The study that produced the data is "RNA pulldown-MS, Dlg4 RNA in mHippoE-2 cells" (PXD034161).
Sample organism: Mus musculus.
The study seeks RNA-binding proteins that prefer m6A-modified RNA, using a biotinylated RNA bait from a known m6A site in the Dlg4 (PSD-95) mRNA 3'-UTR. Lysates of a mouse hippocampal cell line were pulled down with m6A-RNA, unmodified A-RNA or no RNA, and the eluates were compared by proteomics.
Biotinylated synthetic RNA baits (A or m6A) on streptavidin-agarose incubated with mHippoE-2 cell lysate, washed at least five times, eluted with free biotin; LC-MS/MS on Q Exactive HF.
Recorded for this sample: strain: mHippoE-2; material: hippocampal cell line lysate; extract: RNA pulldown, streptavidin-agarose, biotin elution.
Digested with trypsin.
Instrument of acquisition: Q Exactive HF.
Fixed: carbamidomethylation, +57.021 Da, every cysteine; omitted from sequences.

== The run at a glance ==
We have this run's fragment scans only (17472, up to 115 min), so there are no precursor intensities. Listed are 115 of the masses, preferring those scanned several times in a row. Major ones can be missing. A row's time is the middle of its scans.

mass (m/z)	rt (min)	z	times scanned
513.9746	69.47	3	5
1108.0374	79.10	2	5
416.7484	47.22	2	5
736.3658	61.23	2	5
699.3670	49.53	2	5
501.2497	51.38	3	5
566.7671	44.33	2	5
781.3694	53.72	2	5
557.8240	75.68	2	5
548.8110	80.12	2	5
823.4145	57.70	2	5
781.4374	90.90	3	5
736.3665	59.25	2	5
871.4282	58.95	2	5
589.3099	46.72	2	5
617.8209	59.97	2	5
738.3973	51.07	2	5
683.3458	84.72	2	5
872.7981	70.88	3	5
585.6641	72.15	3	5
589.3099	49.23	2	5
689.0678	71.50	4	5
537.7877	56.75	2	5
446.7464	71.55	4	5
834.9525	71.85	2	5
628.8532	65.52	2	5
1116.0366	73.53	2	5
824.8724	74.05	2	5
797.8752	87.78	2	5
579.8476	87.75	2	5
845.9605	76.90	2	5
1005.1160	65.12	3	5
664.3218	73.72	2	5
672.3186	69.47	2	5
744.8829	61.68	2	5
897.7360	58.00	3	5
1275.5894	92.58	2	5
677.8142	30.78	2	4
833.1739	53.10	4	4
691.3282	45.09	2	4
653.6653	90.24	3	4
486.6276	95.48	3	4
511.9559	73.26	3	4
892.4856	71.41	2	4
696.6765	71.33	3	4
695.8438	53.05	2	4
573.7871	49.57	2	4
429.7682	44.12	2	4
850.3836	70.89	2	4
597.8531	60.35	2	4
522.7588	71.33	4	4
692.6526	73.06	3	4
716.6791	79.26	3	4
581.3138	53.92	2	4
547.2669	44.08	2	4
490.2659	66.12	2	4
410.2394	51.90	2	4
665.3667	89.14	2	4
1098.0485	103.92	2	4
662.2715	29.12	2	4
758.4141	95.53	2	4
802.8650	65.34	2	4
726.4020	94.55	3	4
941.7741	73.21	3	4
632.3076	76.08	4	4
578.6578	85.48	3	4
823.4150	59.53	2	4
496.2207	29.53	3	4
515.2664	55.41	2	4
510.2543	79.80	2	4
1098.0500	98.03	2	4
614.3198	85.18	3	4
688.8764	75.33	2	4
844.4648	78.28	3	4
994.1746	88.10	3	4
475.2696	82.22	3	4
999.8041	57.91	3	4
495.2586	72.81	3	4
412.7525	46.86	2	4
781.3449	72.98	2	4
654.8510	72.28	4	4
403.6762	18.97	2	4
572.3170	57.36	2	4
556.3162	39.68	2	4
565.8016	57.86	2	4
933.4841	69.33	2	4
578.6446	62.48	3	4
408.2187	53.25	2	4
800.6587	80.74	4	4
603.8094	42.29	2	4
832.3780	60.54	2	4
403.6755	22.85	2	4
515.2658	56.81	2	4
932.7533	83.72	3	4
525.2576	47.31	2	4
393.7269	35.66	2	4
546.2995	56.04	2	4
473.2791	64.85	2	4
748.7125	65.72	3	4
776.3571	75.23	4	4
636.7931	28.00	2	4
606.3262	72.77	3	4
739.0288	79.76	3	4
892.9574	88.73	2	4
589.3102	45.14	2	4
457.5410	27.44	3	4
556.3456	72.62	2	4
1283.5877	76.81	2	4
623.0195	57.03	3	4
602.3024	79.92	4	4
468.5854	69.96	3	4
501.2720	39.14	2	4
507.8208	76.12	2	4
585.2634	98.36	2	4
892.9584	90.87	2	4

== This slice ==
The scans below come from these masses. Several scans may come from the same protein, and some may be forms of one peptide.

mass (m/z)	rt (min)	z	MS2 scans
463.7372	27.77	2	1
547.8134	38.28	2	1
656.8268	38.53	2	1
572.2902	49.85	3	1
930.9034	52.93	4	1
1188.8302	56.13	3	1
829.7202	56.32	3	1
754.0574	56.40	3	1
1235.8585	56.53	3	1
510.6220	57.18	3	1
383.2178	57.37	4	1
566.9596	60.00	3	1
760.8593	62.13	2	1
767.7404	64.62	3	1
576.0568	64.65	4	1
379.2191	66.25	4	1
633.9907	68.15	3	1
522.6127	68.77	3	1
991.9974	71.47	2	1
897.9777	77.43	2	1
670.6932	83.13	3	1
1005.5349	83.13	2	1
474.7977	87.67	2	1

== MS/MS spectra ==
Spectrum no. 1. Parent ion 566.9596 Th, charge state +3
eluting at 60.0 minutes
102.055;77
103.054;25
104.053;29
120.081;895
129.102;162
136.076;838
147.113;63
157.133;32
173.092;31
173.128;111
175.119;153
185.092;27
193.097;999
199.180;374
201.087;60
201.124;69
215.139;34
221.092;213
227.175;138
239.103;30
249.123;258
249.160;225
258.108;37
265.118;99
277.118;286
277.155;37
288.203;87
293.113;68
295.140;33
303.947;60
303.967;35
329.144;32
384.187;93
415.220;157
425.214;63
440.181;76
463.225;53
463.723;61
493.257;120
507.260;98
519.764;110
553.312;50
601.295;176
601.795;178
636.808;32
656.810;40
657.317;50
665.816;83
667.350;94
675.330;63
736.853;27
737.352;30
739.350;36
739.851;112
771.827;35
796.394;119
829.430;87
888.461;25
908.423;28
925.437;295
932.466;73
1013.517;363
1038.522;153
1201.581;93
Interpreted peaks: 175.12 y1 +R; 829.43 y6; 415.22 y6^2+; 1013.52 y8 +PS; 507.26 y8^2+; 1201.58 y10 +GM; 601.30 y10^2+; 636.81 y11^2+ +A; 736.85 y13^2+ +AE; 227.18 b2 +LL; 199.18 a2; 102.06 Imm-E; 104.05 Imm-M; 601.80 y10^2+ iso1; 737.35 y13^2+ iso1
Assignment: LLAEAGMPSPEWNKR
P(correct): 90%
Probable co-eluting peptide: GYFEYIEENKYSR [z=3] - 221.09 b2; 425.21 y3; 553.31 y4; 667.35 y5; 796.39 y6; 925.44 y7; 1038.52 y8

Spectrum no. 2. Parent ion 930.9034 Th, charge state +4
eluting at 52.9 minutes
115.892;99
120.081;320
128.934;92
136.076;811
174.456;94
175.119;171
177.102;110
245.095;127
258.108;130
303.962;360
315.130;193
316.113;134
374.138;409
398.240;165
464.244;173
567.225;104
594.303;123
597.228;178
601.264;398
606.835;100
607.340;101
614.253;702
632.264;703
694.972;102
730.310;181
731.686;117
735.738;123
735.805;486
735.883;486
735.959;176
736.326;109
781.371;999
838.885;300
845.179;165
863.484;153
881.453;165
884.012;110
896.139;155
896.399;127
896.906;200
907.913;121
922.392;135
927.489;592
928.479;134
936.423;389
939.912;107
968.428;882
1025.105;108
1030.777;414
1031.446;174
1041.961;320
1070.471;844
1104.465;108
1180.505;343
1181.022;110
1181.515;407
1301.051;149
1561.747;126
Interpreted peaks: 175.12 y1 +R; 594.30 y5; 927.49 y8 +PHV; 464.24 y8^2+; 1561.75 y14; 781.37 y14^2+; 838.89 y15^2+ +D; 896.40 y16^2+ +D; 939.91 y17^2+ +S; 968.43 y18^2+ +G; 1041.96 y19^2+ +F; 694.97 y19^3+; 1070.47 y20^2+ +G; 1180.51 y22^2+ +GY; 632.26 b7; 1104.47 b11; 863.48 y8-CH4SO; 907.91 y17-CH4SO^2+; 936.42 y18-CH4SO^2+; 614.25 b7-H2O; 245.10 PM[+15.9949] internal; 258.11 QE internal; 315.13 QEG internal; 374.14 PM[+15.9949]E internal; 601.26 PM[+15.9949]EVQ internal; 730.31 PM[+15.9949]EVQE internal; 120.08 Imm-F; 136.08 Imm-Y; 896.91 y16^2+ iso1
Assignment: QGSGSSQPM[+15.9949]EVQEGYGFGSDDPYSSAEPHVSGM[+15.9949]KR
P(correct): 90%

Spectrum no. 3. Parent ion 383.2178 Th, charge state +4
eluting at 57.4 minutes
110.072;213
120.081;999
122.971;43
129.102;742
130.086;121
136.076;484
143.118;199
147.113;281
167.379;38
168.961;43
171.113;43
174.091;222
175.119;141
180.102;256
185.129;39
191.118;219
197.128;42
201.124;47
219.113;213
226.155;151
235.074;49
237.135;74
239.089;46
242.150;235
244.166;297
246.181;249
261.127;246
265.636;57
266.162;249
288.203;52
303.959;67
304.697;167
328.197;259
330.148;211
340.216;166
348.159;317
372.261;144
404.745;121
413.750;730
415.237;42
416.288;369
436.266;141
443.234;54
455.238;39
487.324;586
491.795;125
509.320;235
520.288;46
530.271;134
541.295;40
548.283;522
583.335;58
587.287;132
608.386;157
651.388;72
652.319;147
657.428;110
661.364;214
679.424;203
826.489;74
Interpreted peaks: 147.11 y1 +K; 244.17 y2 +P; 372.26 y3 +K; 509.32 y4 +H; 608.39 y5 +V; 304.70 y5^2+; 679.42 y6 +A; 340.22 y6^2+; 826.49 y7 +F; 413.75 y7^2+; 491.80 y9^2+ +GV; 328.20 y9^3+; 261.13 b2 +LM[+15.9949]; 348.16 b3 +S; 129.10 y1-H2O; 130.09 y1-NH3; 226.16 y2-H2O; 583.34 y11-NH3^2+; 197.13 b2-CH4SO; 330.15 b3-H2O; 443.23 b4-H2O; 541.30 b6-CH4SO; 587.29 b6-H2O; 143.12 AV-CO internal; 171.11 AV internal; 191.12 FA-CO internal; 201.12 SL internal; 219.11 FA internal; 235.07 M[+15.9949]S internal; 237.14 VH internal; 266.16 HK internal; 436.27 AVHK internal; 455.24 FAVH internal; 110.07 Imm-H; 120.08 Imm-F
Assignment: LM[+15.9949]SLSGVFAVHKPK
P(correct): 99%

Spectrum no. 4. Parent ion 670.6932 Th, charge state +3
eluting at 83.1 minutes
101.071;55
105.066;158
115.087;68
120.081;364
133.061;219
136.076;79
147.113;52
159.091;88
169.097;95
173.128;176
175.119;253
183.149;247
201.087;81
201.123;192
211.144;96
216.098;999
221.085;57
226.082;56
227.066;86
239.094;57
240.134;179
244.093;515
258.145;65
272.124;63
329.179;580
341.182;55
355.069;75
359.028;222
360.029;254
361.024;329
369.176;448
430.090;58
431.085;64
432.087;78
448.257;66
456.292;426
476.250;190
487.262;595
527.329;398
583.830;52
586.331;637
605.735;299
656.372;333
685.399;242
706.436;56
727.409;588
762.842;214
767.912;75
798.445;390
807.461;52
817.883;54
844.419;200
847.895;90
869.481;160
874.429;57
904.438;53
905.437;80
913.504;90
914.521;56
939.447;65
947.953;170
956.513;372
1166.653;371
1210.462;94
Interpreted peaks: 175.12 y1 +R; 456.29 y4 +PLA; 527.33 y5 +A; 656.37 y6 +E; 727.41 y7 +A; 798.45 y8 +A; 869.48 y9 +A; 956.51 y10 +S; 1166.65 y12 +PL; 583.83 y12^2+; 767.91 y16^2+; 216.10 b2 +SQ; 329.18 b3 +L; 476.25 b4 +F; 844.42 b8; 448.26 a4; 169.10 PA internal; 173.13 LS-CO internal; 183.15 PL-CO internal; 201.09 AE internal; 201.12 LS internal; 211.14 PL internal; 240.13 PAA internal; 272.12 AAE internal; 369.18 PAAE internal; 101.07 Imm-Q; 120.08 Imm-F
Assignment: SQLFPAAEPLSAAAEAPLAR
P(correct): 99%

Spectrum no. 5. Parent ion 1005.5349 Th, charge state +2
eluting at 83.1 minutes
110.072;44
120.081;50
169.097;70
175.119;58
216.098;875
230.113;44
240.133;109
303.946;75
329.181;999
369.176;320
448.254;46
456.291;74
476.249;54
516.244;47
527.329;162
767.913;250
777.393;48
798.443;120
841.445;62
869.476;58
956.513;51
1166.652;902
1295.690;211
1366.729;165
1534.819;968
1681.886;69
Same neutral mass as scan 4, in a different charge state and at about the same time. Recurring here: scan 4's y1, y4, y5, y8, y9, y10, y12 and y16^2+.
Interpreted peaks: 175.12 y1 +R; 456.29 y4 +PLA; 527.33 y5 +A; 798.44 y8 +AAE; 869.48 y9 +A; 956.51 y10 +S; 1166.65 y12 +PL; 1295.69 y13 +E; 1366.73 y14 +A; 1534.82 y16 +PA; 767.91 y16^2+; 1681.89 y17 +F; 841.45 y17^2+; 216.10 b2 +SQ; 329.18 b3 +L; 476.25 b4 +F; 448.25 a4; 169.10 PA internal; 230.11 SAA internal; 240.13 PAA internal; 369.18 PAAE internal; 120.08 Imm-F
Assignment: SQLFPAAEPLSAAAEAPLAR
P(correct): 99%

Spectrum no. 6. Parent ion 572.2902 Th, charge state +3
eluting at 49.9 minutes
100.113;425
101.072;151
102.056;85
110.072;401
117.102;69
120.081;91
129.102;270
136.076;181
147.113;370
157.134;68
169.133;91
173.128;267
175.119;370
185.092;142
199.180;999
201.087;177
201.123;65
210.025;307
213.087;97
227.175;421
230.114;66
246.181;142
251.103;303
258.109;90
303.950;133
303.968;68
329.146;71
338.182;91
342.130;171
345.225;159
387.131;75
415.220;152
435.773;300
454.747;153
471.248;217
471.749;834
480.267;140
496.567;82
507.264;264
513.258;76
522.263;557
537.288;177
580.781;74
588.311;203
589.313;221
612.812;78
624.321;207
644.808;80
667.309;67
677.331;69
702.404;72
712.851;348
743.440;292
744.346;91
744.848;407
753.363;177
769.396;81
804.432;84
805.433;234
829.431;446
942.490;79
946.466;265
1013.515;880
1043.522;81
Against scan 1, this peptide measures about 15.99 Da heavier. The peaks in common include scan 1's b2, y1, y6, y6^2+, y8 and y8^2+. Moved by the same mass, divided by the ion's charge: scan 1's y11^2+ to 644.81, y13^2+ to 744.85.
Interpreted peaks: 175.12 y1 +R; 829.43 y6; 415.22 y6^2+; 1013.52 y8 +PS; 507.26 y8^2+; 580.78 y9^2+ +M[+15.9949]; 644.81 y11^2+ +AG; 744.85 y13^2+ +AE; 227.18 b2 +LL; 612.81 y11-CH4SO^2+; 712.85 y13-CH4SO^2+; 199.18 a2; 258.11 EAG internal; 329.15 AEAG internal; 102.06 Imm-E
Assignment: LLAEAGM[+15.9949]PSPEWNKR
P(correct): 90%

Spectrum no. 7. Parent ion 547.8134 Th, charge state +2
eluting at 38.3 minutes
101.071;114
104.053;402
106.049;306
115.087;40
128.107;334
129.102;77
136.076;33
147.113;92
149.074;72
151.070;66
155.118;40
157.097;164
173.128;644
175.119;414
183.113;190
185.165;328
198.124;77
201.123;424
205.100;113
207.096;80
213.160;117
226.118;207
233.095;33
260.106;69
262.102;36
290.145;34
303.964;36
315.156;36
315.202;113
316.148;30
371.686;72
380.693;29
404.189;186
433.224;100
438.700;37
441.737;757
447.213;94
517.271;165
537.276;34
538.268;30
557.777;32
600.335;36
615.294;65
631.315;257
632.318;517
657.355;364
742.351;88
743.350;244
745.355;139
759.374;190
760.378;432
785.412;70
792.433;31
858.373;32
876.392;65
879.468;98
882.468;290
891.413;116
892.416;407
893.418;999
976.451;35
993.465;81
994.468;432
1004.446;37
Interpreted peaks: 147.11 y1 +K; 315.20 y3 +PA; 600.34 y6 +PST; 657.36 y7 +G; 785.41 y8 +Q; 882.47 y9 +P; 441.74 y9^2+; 213.16 b2 +VL; 129.10 y1-H2O; 201.12 y2-NH3; 433.22 y9-NH3^2+; 185.17 a2; 101.07 Imm-Q
Assignment: VLPQGPSTPAK
P(correct): 99%

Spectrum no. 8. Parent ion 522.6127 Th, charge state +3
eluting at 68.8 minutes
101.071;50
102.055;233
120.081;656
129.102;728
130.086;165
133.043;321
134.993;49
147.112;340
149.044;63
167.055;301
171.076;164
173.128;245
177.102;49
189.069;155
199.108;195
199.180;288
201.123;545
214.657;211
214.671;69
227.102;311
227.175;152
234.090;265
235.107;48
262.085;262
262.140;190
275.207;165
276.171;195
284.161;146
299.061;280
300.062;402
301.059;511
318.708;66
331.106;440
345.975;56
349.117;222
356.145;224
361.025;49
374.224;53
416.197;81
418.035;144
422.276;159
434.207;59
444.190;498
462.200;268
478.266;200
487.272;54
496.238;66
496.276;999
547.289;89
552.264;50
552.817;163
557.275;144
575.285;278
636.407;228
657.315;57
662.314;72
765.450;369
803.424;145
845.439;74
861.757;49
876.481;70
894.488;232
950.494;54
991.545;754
Interpreted peaks: 147.11 y1 +K; 275.21 y2 +K; 422.28 y3 +F; 636.41 y5 +LT; 318.71 y5^2+; 765.45 y6 +E; 894.49 y7 +E; 991.55 y8 +P; 496.28 y8^2+; 552.82 y9^2+ +L; 262.09 b2 +CT; 349.12 b3 +S; 462.20 b4 +L; 575.29 b5 +L; 129.10 y1-H2O; 130.09 y1-NH3; 374.22 y6-H2O^2+; 876.48 y7-H2O; 487.27 y8-H2O^2+; 331.11 b3-H2O; 444.19 b4-H2O; 557.28 b5-H2O; 133.04 a1; 234.09 a2; 434.21 a4; 547.29 a5; 173.13 SL-CO internal; 199.11 PE-CO internal; 199.18 LL-CO internal; 201.12 SL internal; 227.10 PE internal; 227.18 LL internal; 276.17 FK internal; 356.15 PEE internal; 102.06 Imm-E; 120.08 Imm-F
Assignment: CTSLLPEELTFKK
P(correct): 99%

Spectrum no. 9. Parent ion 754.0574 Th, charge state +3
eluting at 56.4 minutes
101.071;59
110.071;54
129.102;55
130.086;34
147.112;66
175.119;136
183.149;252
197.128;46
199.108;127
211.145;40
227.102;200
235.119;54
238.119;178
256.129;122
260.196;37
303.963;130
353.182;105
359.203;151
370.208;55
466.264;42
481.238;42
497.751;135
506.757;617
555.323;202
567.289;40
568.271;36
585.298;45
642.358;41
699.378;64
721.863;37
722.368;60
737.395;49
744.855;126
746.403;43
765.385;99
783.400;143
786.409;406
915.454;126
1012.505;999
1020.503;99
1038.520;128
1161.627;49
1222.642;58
Interpreted peaks: 175.12 y1 +R; 359.20 y3 +PS; 555.32 y5 +PV; 642.36 y6 +S; 699.38 y7 +G; 786.41 y8 +S; 915.45 y9 +E; 1012.51 y10 +P; 506.76 y10^2+; 1222.64 y12 +PI; 370.21 b3 +QLQ; 585.30 b5 +QS; 783.40 b7 +PT; 1038.52 b10 +PAS; 497.75 y10-H2O^2+; 353.18 b3-NH3; 481.24 b4-NH3; 567.29 b5-H2O; 568.27 b5-NH3; 765.39 b7-H2O; 1020.50 b10-H2O; 101.07 a1; 183.15 PI-CO internal; 197.13 PV internal; 199.11 PT internal; 211.15 PI internal; 227.10 PE internal; 238.12 PAS-H2O internal; 256.13 PAS internal; 466.26 PASPI internal
Assignment: QLQQSPTPASPIPESGSPVPSR
P(correct): 99%

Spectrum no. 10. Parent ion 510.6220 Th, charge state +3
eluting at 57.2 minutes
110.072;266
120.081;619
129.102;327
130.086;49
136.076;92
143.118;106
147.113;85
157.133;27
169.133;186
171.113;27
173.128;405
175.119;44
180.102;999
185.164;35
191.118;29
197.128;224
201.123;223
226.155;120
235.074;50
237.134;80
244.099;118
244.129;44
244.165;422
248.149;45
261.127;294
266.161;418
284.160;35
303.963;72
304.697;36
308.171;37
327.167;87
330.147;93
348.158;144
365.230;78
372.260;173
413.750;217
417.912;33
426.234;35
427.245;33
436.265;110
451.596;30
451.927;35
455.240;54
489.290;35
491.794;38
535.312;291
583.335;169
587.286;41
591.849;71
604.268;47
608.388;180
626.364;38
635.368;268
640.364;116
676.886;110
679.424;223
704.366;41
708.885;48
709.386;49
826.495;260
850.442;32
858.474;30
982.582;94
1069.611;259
The same neutral mass as scan 3, at another charge and at about the same time. Recurring here: scan 3's y2, y3, y5, y5^2+, y6, y7, y7^2+ and y9^2+.
Interpreted peaks: 147.11 y1 +K; 244.17 y2 +P; 372.26 y3 +K; 608.39 y5 +VH; 304.70 y5^2+; 679.42 y6 +A; 826.50 y7 +F; 413.75 y7^2+; 982.58 y9 +GV; 491.79 y9^2+; 1069.61 y10 +S; 535.31 y10^2+; 591.85 y11^2+ +L; 635.37 y12^2+ +S; 708.89 y13^2+ +M[+15.9949]; 261.13 b2 +LM[+15.9949]; 348.16 b3 +S; 704.37 b7; 129.10 y1-H2O; 130.09 y1-NH3; 226.16 y2-H2O; 583.34 y11-NH3^2+; 626.36 y12-H2O^2+; 676.89 y13-CH4SO^2+; 197.13 b2-CH4SO; 284.16 b3-CH4SO; 330.15 b3-H2O; 587.29 b6-H2O; 640.36 b7-CH4SO; 858.47 b9-CH4SO; 489.29 p-CH4SO^3+; 143.12 AV-CO internal; 171.11 AV internal; 173.13 SL-CO internal; 201.12 SL internal; 235.07 M[+15.9949]S internal; 237.13 VH internal; 244.13 SGV internal; 266.16 HK internal; 308.17 AVH internal; 365.23 VHK internal; 436.27 AVHK internal; 455.24 FAVH internal; 110.07 Imm-H; 120.08 Imm-F; 709.39 y13^2+ iso1
Assignment: LM[+15.9949]SLSGVFAVHKPK
P(correct): 99%

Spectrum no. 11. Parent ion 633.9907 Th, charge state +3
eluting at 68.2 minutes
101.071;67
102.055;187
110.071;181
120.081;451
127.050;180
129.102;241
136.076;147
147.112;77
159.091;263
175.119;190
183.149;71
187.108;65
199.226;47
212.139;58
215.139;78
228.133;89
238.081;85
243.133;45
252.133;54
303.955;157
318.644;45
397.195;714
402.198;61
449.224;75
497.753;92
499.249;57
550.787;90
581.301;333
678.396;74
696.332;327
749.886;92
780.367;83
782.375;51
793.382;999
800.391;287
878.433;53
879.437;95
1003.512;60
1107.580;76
Interpreted peaks: -
Assignment: no confident match

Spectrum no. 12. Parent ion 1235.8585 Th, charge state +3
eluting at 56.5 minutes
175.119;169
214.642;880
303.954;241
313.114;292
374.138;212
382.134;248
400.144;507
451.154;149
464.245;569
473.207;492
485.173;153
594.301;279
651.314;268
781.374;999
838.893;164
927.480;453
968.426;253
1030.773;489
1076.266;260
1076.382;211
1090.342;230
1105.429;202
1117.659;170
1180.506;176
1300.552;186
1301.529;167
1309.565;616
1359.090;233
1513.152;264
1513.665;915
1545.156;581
Compared with scan 2, the neutral mass is about 15.03 Da lighter. Recurring here: scan 2's y1, y5, y8, y8^2+, y14^2+, y15^2+, y18^2+ and y22^2+.
Interpreted peaks: 175.12 y1 +R; 594.30 y5; 927.48 y8 +PHV; 464.25 y8^2+; 651.31 y12^2+; 781.37 y14^2+ +PY; 838.89 y15^2+ +D; 968.43 y18^2+ +GSD; 1180.51 y22^2+; 1309.57 y24^2+ +Q[+0.9840]E; 1359.09 y25^2+ +V; 1300.55 y24-H2O^2+; 313.11 b4-NH3; 400.14 b5-NH3
Assignment: QGSGSSQPMEVQ[+0.9840]EGYGFGSDDPYSSAEPHVSGM[+15.9949]KR
P(correct): 85%

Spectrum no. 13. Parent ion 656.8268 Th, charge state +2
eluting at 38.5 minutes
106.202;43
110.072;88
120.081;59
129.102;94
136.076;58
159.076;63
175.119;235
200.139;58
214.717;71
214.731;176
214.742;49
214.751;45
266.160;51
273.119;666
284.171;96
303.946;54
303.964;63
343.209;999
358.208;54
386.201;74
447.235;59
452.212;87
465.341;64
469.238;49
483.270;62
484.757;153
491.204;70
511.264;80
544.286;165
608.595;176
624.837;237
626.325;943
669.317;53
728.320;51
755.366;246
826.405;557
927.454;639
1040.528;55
Interpreted peaks: 175.12 y1 +R; 343.21 y3 +PA; 626.33 y6 +PAD; 755.37 y7 +E; 826.41 y8 +A; 927.45 y9 +T; 1040.53 y10 +L; 159.08 b2 +TG; 273.12 b3 +N; 386.20 b4 +L; 511.26 y5-H2O; 469.24 b5-H2O; 669.32 b7-H2O; 358.21 a4; 452.21 PADPA internal
Assignment: TGNLTAEPADPAR
P(correct): 99%

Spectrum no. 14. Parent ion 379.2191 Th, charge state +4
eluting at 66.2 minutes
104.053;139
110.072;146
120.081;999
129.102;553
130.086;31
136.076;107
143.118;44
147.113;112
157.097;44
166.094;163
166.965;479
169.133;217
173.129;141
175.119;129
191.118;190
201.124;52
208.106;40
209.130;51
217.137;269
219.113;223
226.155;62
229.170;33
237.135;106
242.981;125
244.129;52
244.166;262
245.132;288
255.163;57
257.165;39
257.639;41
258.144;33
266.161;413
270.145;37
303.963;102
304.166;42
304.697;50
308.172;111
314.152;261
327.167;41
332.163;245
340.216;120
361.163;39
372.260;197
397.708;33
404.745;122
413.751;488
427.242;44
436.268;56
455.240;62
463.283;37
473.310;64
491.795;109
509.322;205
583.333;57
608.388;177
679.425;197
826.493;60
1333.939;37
Against scan 3, the neutral mass is about 15.99 Da lighter. Shared peaks include scan 3's y4, y5, y5^2+, y6, y6^2+, y7, y7^2+ and y9^2+. Moved by the same mass: that scan's b2 to 245.13, b3 to 332.16.
Interpreted peaks: 147.11 y1 +K; 244.17 y2 +P; 372.26 y3 +K; 509.32 y4 +H; 255.16 y4^2+; 608.39 y5 +V; 304.70 y5^2+; 679.43 y6 +A; 340.22 y6^2+; 826.49 y7 +F; 413.75 y7^2+; 463.28 y8^2+ +V; 491.80 y9^2+ +G; 245.13 b2 +LM; 332.16 b3 +S; 129.10 y1-H2O; 130.09 y1-NH3; 226.16 y2-H2O; 314.15 b3-H2O; 427.24 b4-H2O; 217.14 a2; 304.17 a3; 157.10 GV internal; 173.13 SL-CO internal; 191.12 FA-CO internal; 201.12 SL internal; 219.11 FA internal; 237.14 VH internal; 244.13 SGV internal; 258.14 LSG internal; 266.16 HK internal; 308.17 AVH internal; 436.27 AVHK internal; 455.24 FAVH internal; 104.05 Imm-M; 110.07 Imm-H; 120.08 Imm-F
Assignment: LMSLSGVFAVHKPK
P(correct): 99%

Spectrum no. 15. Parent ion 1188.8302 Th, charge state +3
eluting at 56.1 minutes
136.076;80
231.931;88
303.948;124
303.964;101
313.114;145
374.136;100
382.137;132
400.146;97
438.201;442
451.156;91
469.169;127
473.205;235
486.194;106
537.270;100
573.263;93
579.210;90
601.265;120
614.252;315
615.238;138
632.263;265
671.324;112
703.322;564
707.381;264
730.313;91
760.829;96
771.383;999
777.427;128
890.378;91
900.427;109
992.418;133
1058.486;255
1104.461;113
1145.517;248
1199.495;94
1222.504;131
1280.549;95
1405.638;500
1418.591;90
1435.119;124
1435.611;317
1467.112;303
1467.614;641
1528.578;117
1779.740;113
Against scan 2, the neutral mass is about 156.12 Da lighter. Recurring here: that scan's b7 and b11. Moved by the same mass, divided by the ion's charge: that scan's y8 to 771.38 (y7 here), y14 to 1405.64 (y13 here), y14^2+ to 703.32 (y13^2+ here), y15^2+ to 760.83 (y14^2+ here), y18^2+ to 890.38 (y17^2+ here).
Interpreted peaks: 438.20 y4; 537.27 y5 +V; 771.38 y7 +PH; 900.43 y8 +E; 1058.49 y10 +SA; 1145.52 y11 +S; 573.26 y11^2+; 1405.64 y13 +PY; 703.32 y13^2+; 760.83 y14^2+ +D; 1779.74 y17 +GSD; 890.38 y17^2+; 992.42 y19^2+ +GF; 1280.55 y24^2+; 1467.11 y27^2+ +PM[+15.9949]E; 632.26 b7; 1104.46 b11; 1418.59 b14 +QEG; 707.38 y7-CH4SO; 671.32 y13-CH4SO^2+; 1222.50 y23-NH3^2+; 1435.12 y27-CH4SO^2+; 313.11 b4-NH3; 400.15 b5-NH3; 486.19 b6-H2O; 614.25 b7-H2O; 615.24 b7-NH3; 374.14 PM[+15.9949]E internal; 473.21 PM[+15.9949]EV internal; 601.27 PM[+15.9949]EVQ internal; 136.08 Imm-Y; 1435.61 y27-CH4SO^2+ iso1; 1467.61 y27^2+ iso1
Assignment: QGSGSSQPM[+15.9949]EVQEGYGFGSDDPYSSAEPHVSGM[+15.9949]K
P(correct): 90%

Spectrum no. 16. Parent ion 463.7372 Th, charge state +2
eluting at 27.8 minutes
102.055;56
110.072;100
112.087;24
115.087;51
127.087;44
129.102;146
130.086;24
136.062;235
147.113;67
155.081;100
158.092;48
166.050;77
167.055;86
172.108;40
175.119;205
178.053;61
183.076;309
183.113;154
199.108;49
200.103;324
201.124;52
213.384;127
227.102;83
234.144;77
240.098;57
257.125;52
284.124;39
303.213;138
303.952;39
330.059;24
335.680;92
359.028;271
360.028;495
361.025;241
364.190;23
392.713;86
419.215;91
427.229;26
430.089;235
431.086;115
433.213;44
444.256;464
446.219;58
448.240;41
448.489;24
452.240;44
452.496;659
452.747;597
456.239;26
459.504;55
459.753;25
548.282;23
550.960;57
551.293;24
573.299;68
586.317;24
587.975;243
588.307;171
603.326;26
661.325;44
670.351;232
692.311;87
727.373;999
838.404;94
Interpreted peaks: 175.12 y1 +R; 444.26 y4 +PTA; 573.30 y5 +E; 670.35 y6 +P; 335.68 y6^2+; 727.37 y7 +G; 364.19 y7^2+; 200.10 b2 +AQ; 257.13 b3 +G; 158.09 y1-NH3; 427.23 y4-NH3; 838.40 y8-NH3; 419.22 y8-H2O^2+; 183.08 b2-NH3; 240.10 b3-NH3; 172.11 a2; 284.12 GPE internal; 102.06 Imm-E; 112.09 Imm-R-NH3
Assignment: AQGPEPTAR
P(correct): 99%

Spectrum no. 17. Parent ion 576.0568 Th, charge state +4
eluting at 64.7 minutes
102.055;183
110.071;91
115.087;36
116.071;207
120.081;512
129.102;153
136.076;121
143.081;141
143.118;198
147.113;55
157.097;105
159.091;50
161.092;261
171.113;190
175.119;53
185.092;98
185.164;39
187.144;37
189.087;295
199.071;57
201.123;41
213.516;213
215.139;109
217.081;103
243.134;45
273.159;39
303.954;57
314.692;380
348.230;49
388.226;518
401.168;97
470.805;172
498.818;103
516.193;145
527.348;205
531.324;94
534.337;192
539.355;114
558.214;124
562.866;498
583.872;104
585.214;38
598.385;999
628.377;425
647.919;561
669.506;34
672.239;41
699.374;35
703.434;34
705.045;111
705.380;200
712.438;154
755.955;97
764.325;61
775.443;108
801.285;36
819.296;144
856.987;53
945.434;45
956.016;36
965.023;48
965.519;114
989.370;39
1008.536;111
Interpreted peaks: 147.11 y1 +K; 470.81 y8^2+; 527.35 y9^2+ +L; 562.87 y10^2+ +A; 598.39 y11^2+ +A; 647.92 y12^2+ +V; 712.44 y13^2+ +E; 755.96 y14^2+ +S; 856.99 y16^2+ +DS; 965.02 y18^2+ +SE; 1008.54 y19^2+ +S; 705.05 y20^3+ +P; 189.09 b2 +ST; 129.10 y1-H2O; 703.43 y13-H2O^2+; 956.02 y18-H2O^2+; 989.37 b10-H2O; 161.09 a2; 401.17 PSSE internal; 516.19 PSSED internal; 102.06 Imm-E; 705.38 y20^3+ iso1
Assignment: STPSSEDSSEVAALSALRPLRK
P(correct): 99%

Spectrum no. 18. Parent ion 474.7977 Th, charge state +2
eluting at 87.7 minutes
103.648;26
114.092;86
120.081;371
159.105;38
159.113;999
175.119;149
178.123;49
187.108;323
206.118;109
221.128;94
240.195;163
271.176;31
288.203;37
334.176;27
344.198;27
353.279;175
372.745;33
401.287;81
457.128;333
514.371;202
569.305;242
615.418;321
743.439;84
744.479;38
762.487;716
Interpreted peaks: 175.12 y1 +R; 288.20 y2 +L; 401.29 y3 +L; 514.37 y4 +L; 615.42 y5 +T; 762.49 y6 +F; 187.11 b2 +SV; 334.18 b3 +F; 271.18 y2-NH3; 744.48 y6-H2O; 372.75 y6-H2O^2+; 159.11 a2; 120.08 Imm-F
Assignment: SVFTLLLR
P(correct): 99%

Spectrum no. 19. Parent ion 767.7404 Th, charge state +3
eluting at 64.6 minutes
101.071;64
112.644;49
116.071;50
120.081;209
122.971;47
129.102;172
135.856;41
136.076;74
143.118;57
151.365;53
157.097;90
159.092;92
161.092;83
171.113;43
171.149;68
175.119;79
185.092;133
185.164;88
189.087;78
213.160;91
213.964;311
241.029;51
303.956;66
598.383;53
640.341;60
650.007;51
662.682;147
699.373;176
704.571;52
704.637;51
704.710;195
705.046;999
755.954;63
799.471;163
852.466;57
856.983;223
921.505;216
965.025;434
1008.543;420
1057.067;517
The same neutral mass as scan 17, at another charge and at about the same time. Shared peaks include that scan's b2, y11^2+, y14^2+, y16^2+, y18^2+, y19^2+ and y20^3+.
Interpreted peaks: 598.38 y11^2+; 755.95 y14^2+ +SEV; 799.47 y15^2+ +S; 856.98 y16^2+ +D; 921.51 y17^2+ +E; 965.03 y18^2+ +S; 1008.54 y19^2+ +S; 1057.07 y20^2+ +P; 705.05 y20^3+; 189.09 b2 +ST; 129.10 y1-H2O; 161.09 a2
Assignment: STPSSEDSSEVAALSALRPLRK
P(correct): 90%

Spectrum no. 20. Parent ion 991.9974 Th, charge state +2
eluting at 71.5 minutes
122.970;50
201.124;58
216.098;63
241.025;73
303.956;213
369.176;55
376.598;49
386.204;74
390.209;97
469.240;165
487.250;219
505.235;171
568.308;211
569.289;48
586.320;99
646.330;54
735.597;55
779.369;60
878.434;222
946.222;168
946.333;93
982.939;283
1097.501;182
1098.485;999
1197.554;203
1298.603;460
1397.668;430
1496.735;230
Interpreted peaks: -
Assignment: unknown
Seems to contain ions of: TVTNAVVTVPAYFNDSQR [z=2] - 201.12 b2; 390.21 y3; 487.25 b5; 505.24 y4; 586.32 b6; 1097.50 y9

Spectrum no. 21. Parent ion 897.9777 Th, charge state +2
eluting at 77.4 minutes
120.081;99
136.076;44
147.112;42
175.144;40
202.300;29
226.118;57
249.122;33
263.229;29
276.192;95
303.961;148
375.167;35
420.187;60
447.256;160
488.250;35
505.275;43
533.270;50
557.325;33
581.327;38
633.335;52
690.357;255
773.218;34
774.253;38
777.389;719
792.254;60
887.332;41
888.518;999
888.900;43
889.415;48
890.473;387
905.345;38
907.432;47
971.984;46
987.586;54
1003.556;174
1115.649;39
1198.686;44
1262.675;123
Interpreted peaks: 147.11 y1 +K; 581.33 y5; 888.52 y8 +PPL; 987.59 y9 +V; 1115.65 y10 +Q; 1262.68 y11 +M[+15.9949]; 249.12 b2 +FT; 420.19 b4 +GN; 533.27 b5 +I; 907.43 b8 +M[+15.9949]QV; 1198.69 y11-CH4SO; 889.42 b8-H2O; 505.28 a5; 375.17 NIM[+15.9949] internal; 488.25 IM[+15.9949]QV internal; 120.08 Imm-F; 136.08 Imm-Y
Assignment: FTGNIM[+15.9949]QVPPLYSALK
P(correct): 99%

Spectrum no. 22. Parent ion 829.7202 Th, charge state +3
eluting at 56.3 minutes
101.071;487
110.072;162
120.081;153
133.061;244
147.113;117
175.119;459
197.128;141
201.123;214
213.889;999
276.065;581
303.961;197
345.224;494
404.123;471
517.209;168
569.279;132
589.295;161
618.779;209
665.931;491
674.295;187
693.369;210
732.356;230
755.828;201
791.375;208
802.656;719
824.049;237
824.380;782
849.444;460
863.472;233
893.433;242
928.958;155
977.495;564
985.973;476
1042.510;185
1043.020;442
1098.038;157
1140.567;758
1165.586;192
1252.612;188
Interpreted peaks: 175.12 y1 +R; 345.22 y3 +AV; 589.30 y5 +ED; 849.44 y7 +FL; 977.50 y8 +Q; 1140.57 y9 +Y; 893.43 y14^2+; 928.96 y15^2+ +A; 985.97 y16^2+ +N; 1042.51 y17^2+ +L; 791.38 y19^3+ +CQ; 276.07 b2 +DC; 404.12 b3 +Q; 517.21 b4 +L; 674.30 b11^2+; 755.83 b12^2+ +Y; 1098.04 y18-NH3^2+; 824.05 p-NH3^3+; 101.07 Imm-Q; 110.07 Imm-H; 120.08 Imm-F; 1043.02 y17^2+ iso1
Assignment: DCQLNAHKDHQYQFLEDAVR
P(correct): 99%

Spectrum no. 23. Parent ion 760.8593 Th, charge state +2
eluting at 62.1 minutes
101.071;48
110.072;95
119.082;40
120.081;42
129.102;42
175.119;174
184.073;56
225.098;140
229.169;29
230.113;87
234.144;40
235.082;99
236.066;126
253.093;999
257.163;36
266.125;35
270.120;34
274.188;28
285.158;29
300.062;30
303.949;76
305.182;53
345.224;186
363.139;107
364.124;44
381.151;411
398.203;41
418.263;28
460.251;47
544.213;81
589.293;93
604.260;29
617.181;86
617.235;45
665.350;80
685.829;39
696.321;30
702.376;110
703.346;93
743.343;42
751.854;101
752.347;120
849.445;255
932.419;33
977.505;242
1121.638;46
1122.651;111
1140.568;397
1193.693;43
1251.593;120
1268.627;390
Against scan 22, this peptide measures about 966.43 Da lighter. Recurring here: that scan's y1, y3, y5, y7, y8 and y9.
Interpreted peaks: 175.12 y1 +R; 274.19 y2 +V; 345.22 y3 +A; 460.25 y4 +D; 589.29 y5 +E; 702.38 y6 +L; 849.45 y7 +F; 977.51 y8 +Q; 1140.57 y9 +Y; 1268.63 y10 +Q; 703.35 y11^2+ +H; 253.09 b2 +DH; 381.15 b3 +Q; 544.21 b4 +Y; 932.42 b7 +QFL; 257.16 y2-NH3; 1251.59 y10-NH3; 235.08 b2-H2O; 363.14 b3-H2O; 364.12 b3-NH3; 225.10 a2; 751.85 p-H2O^2+; 752.35 p-NH3^2+; 266.13 HQ internal; 101.07 Imm-Q; 110.07 Imm-H; 120.08 Imm-F
Assignment: DHQYQFLEDAVR
P(correct): 99%

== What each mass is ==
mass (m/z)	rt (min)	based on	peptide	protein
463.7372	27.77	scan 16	AQGPEPTAR	Cdan1
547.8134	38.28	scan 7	VLPQGPSTPAK	Cdan1
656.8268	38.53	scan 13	TGNLTAEPADPAR	Cdan1
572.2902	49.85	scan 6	LLAEAGM[+15.9949]PSPEWNKR	Trub1
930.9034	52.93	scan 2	QGSGSSQPM[+15.9949]EVQEGYGFGSDDPYSSAEPHVSGM[+15.9949]KR	Trim28
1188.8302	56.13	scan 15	QGSGSSQPM[+15.9949]EVQEGYGFGSDDPYSSAEPHVSGM[+15.9949]K	Trim28
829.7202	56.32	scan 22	DCQLNAHKDHQYQFLEDAVR	Trim28
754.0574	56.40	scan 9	QLQQSPTPASPIPESGSPVPSR	Cdan1
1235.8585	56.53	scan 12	QGSGSSQPMEVQ[+0.9840]EGYGFGSDDPYSSAEPHVSGM[+15.9949]KR	Trim28
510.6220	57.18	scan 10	LM[+15.9949]SLSGVFAVHKPK	Trub1
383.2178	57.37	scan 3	LM[+15.9949]SLSGVFAVHKPK	Trub1
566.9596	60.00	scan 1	LLAEAGMPSPEWNKR	Trub1
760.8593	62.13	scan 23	DHQYQFLEDAVR	Trim28
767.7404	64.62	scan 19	STPSSEDSSEVAALSALRPLRK	Cdan1
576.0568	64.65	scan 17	STPSSEDSSEVAALSALRPLRK	Cdan1
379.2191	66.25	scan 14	LMSLSGVFAVHKPK	Trub1
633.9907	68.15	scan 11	not assigned	-
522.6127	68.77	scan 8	CTSLLPEELTFKK	Trub1
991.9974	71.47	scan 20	not assigned	-
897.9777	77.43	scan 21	FTGNIM[+15.9949]QVPPLYSALK	Trub1
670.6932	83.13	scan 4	SQLFPAAEPLSAAAEAPLAR	Cdan1
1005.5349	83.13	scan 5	SQLFPAAEPLSAAAEAPLAR	Cdan1
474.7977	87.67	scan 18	SVFTLLLR	Cdan1

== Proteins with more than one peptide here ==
- Scans 1, 3, 6, 8, 10, 14 and 21: 4 peptides of Pseudouridylate synthase TRUB1 (Trub1, Q8C0D0). These scans cover residues 53-66, 81-95, 177-192 and 295-307 of its 338 residues.
- Scans 2, 12, 15, 22 and 23: 4 peptides of Transcription intermediary factor 1-beta (Trim28, Q62318). These scans cover residues 232-251 and 436-470 of its 834 residues.
- Scans 4, 5, 7, 9, 13, 16, 17, 18 and 19: 7 peptides of Codanin-1 (Cdan1, Q8CC12). These scans cover residues 25-46, 63-73, 97-116, 266-300, 720-727 and 1004-1012 of its 1239 residues.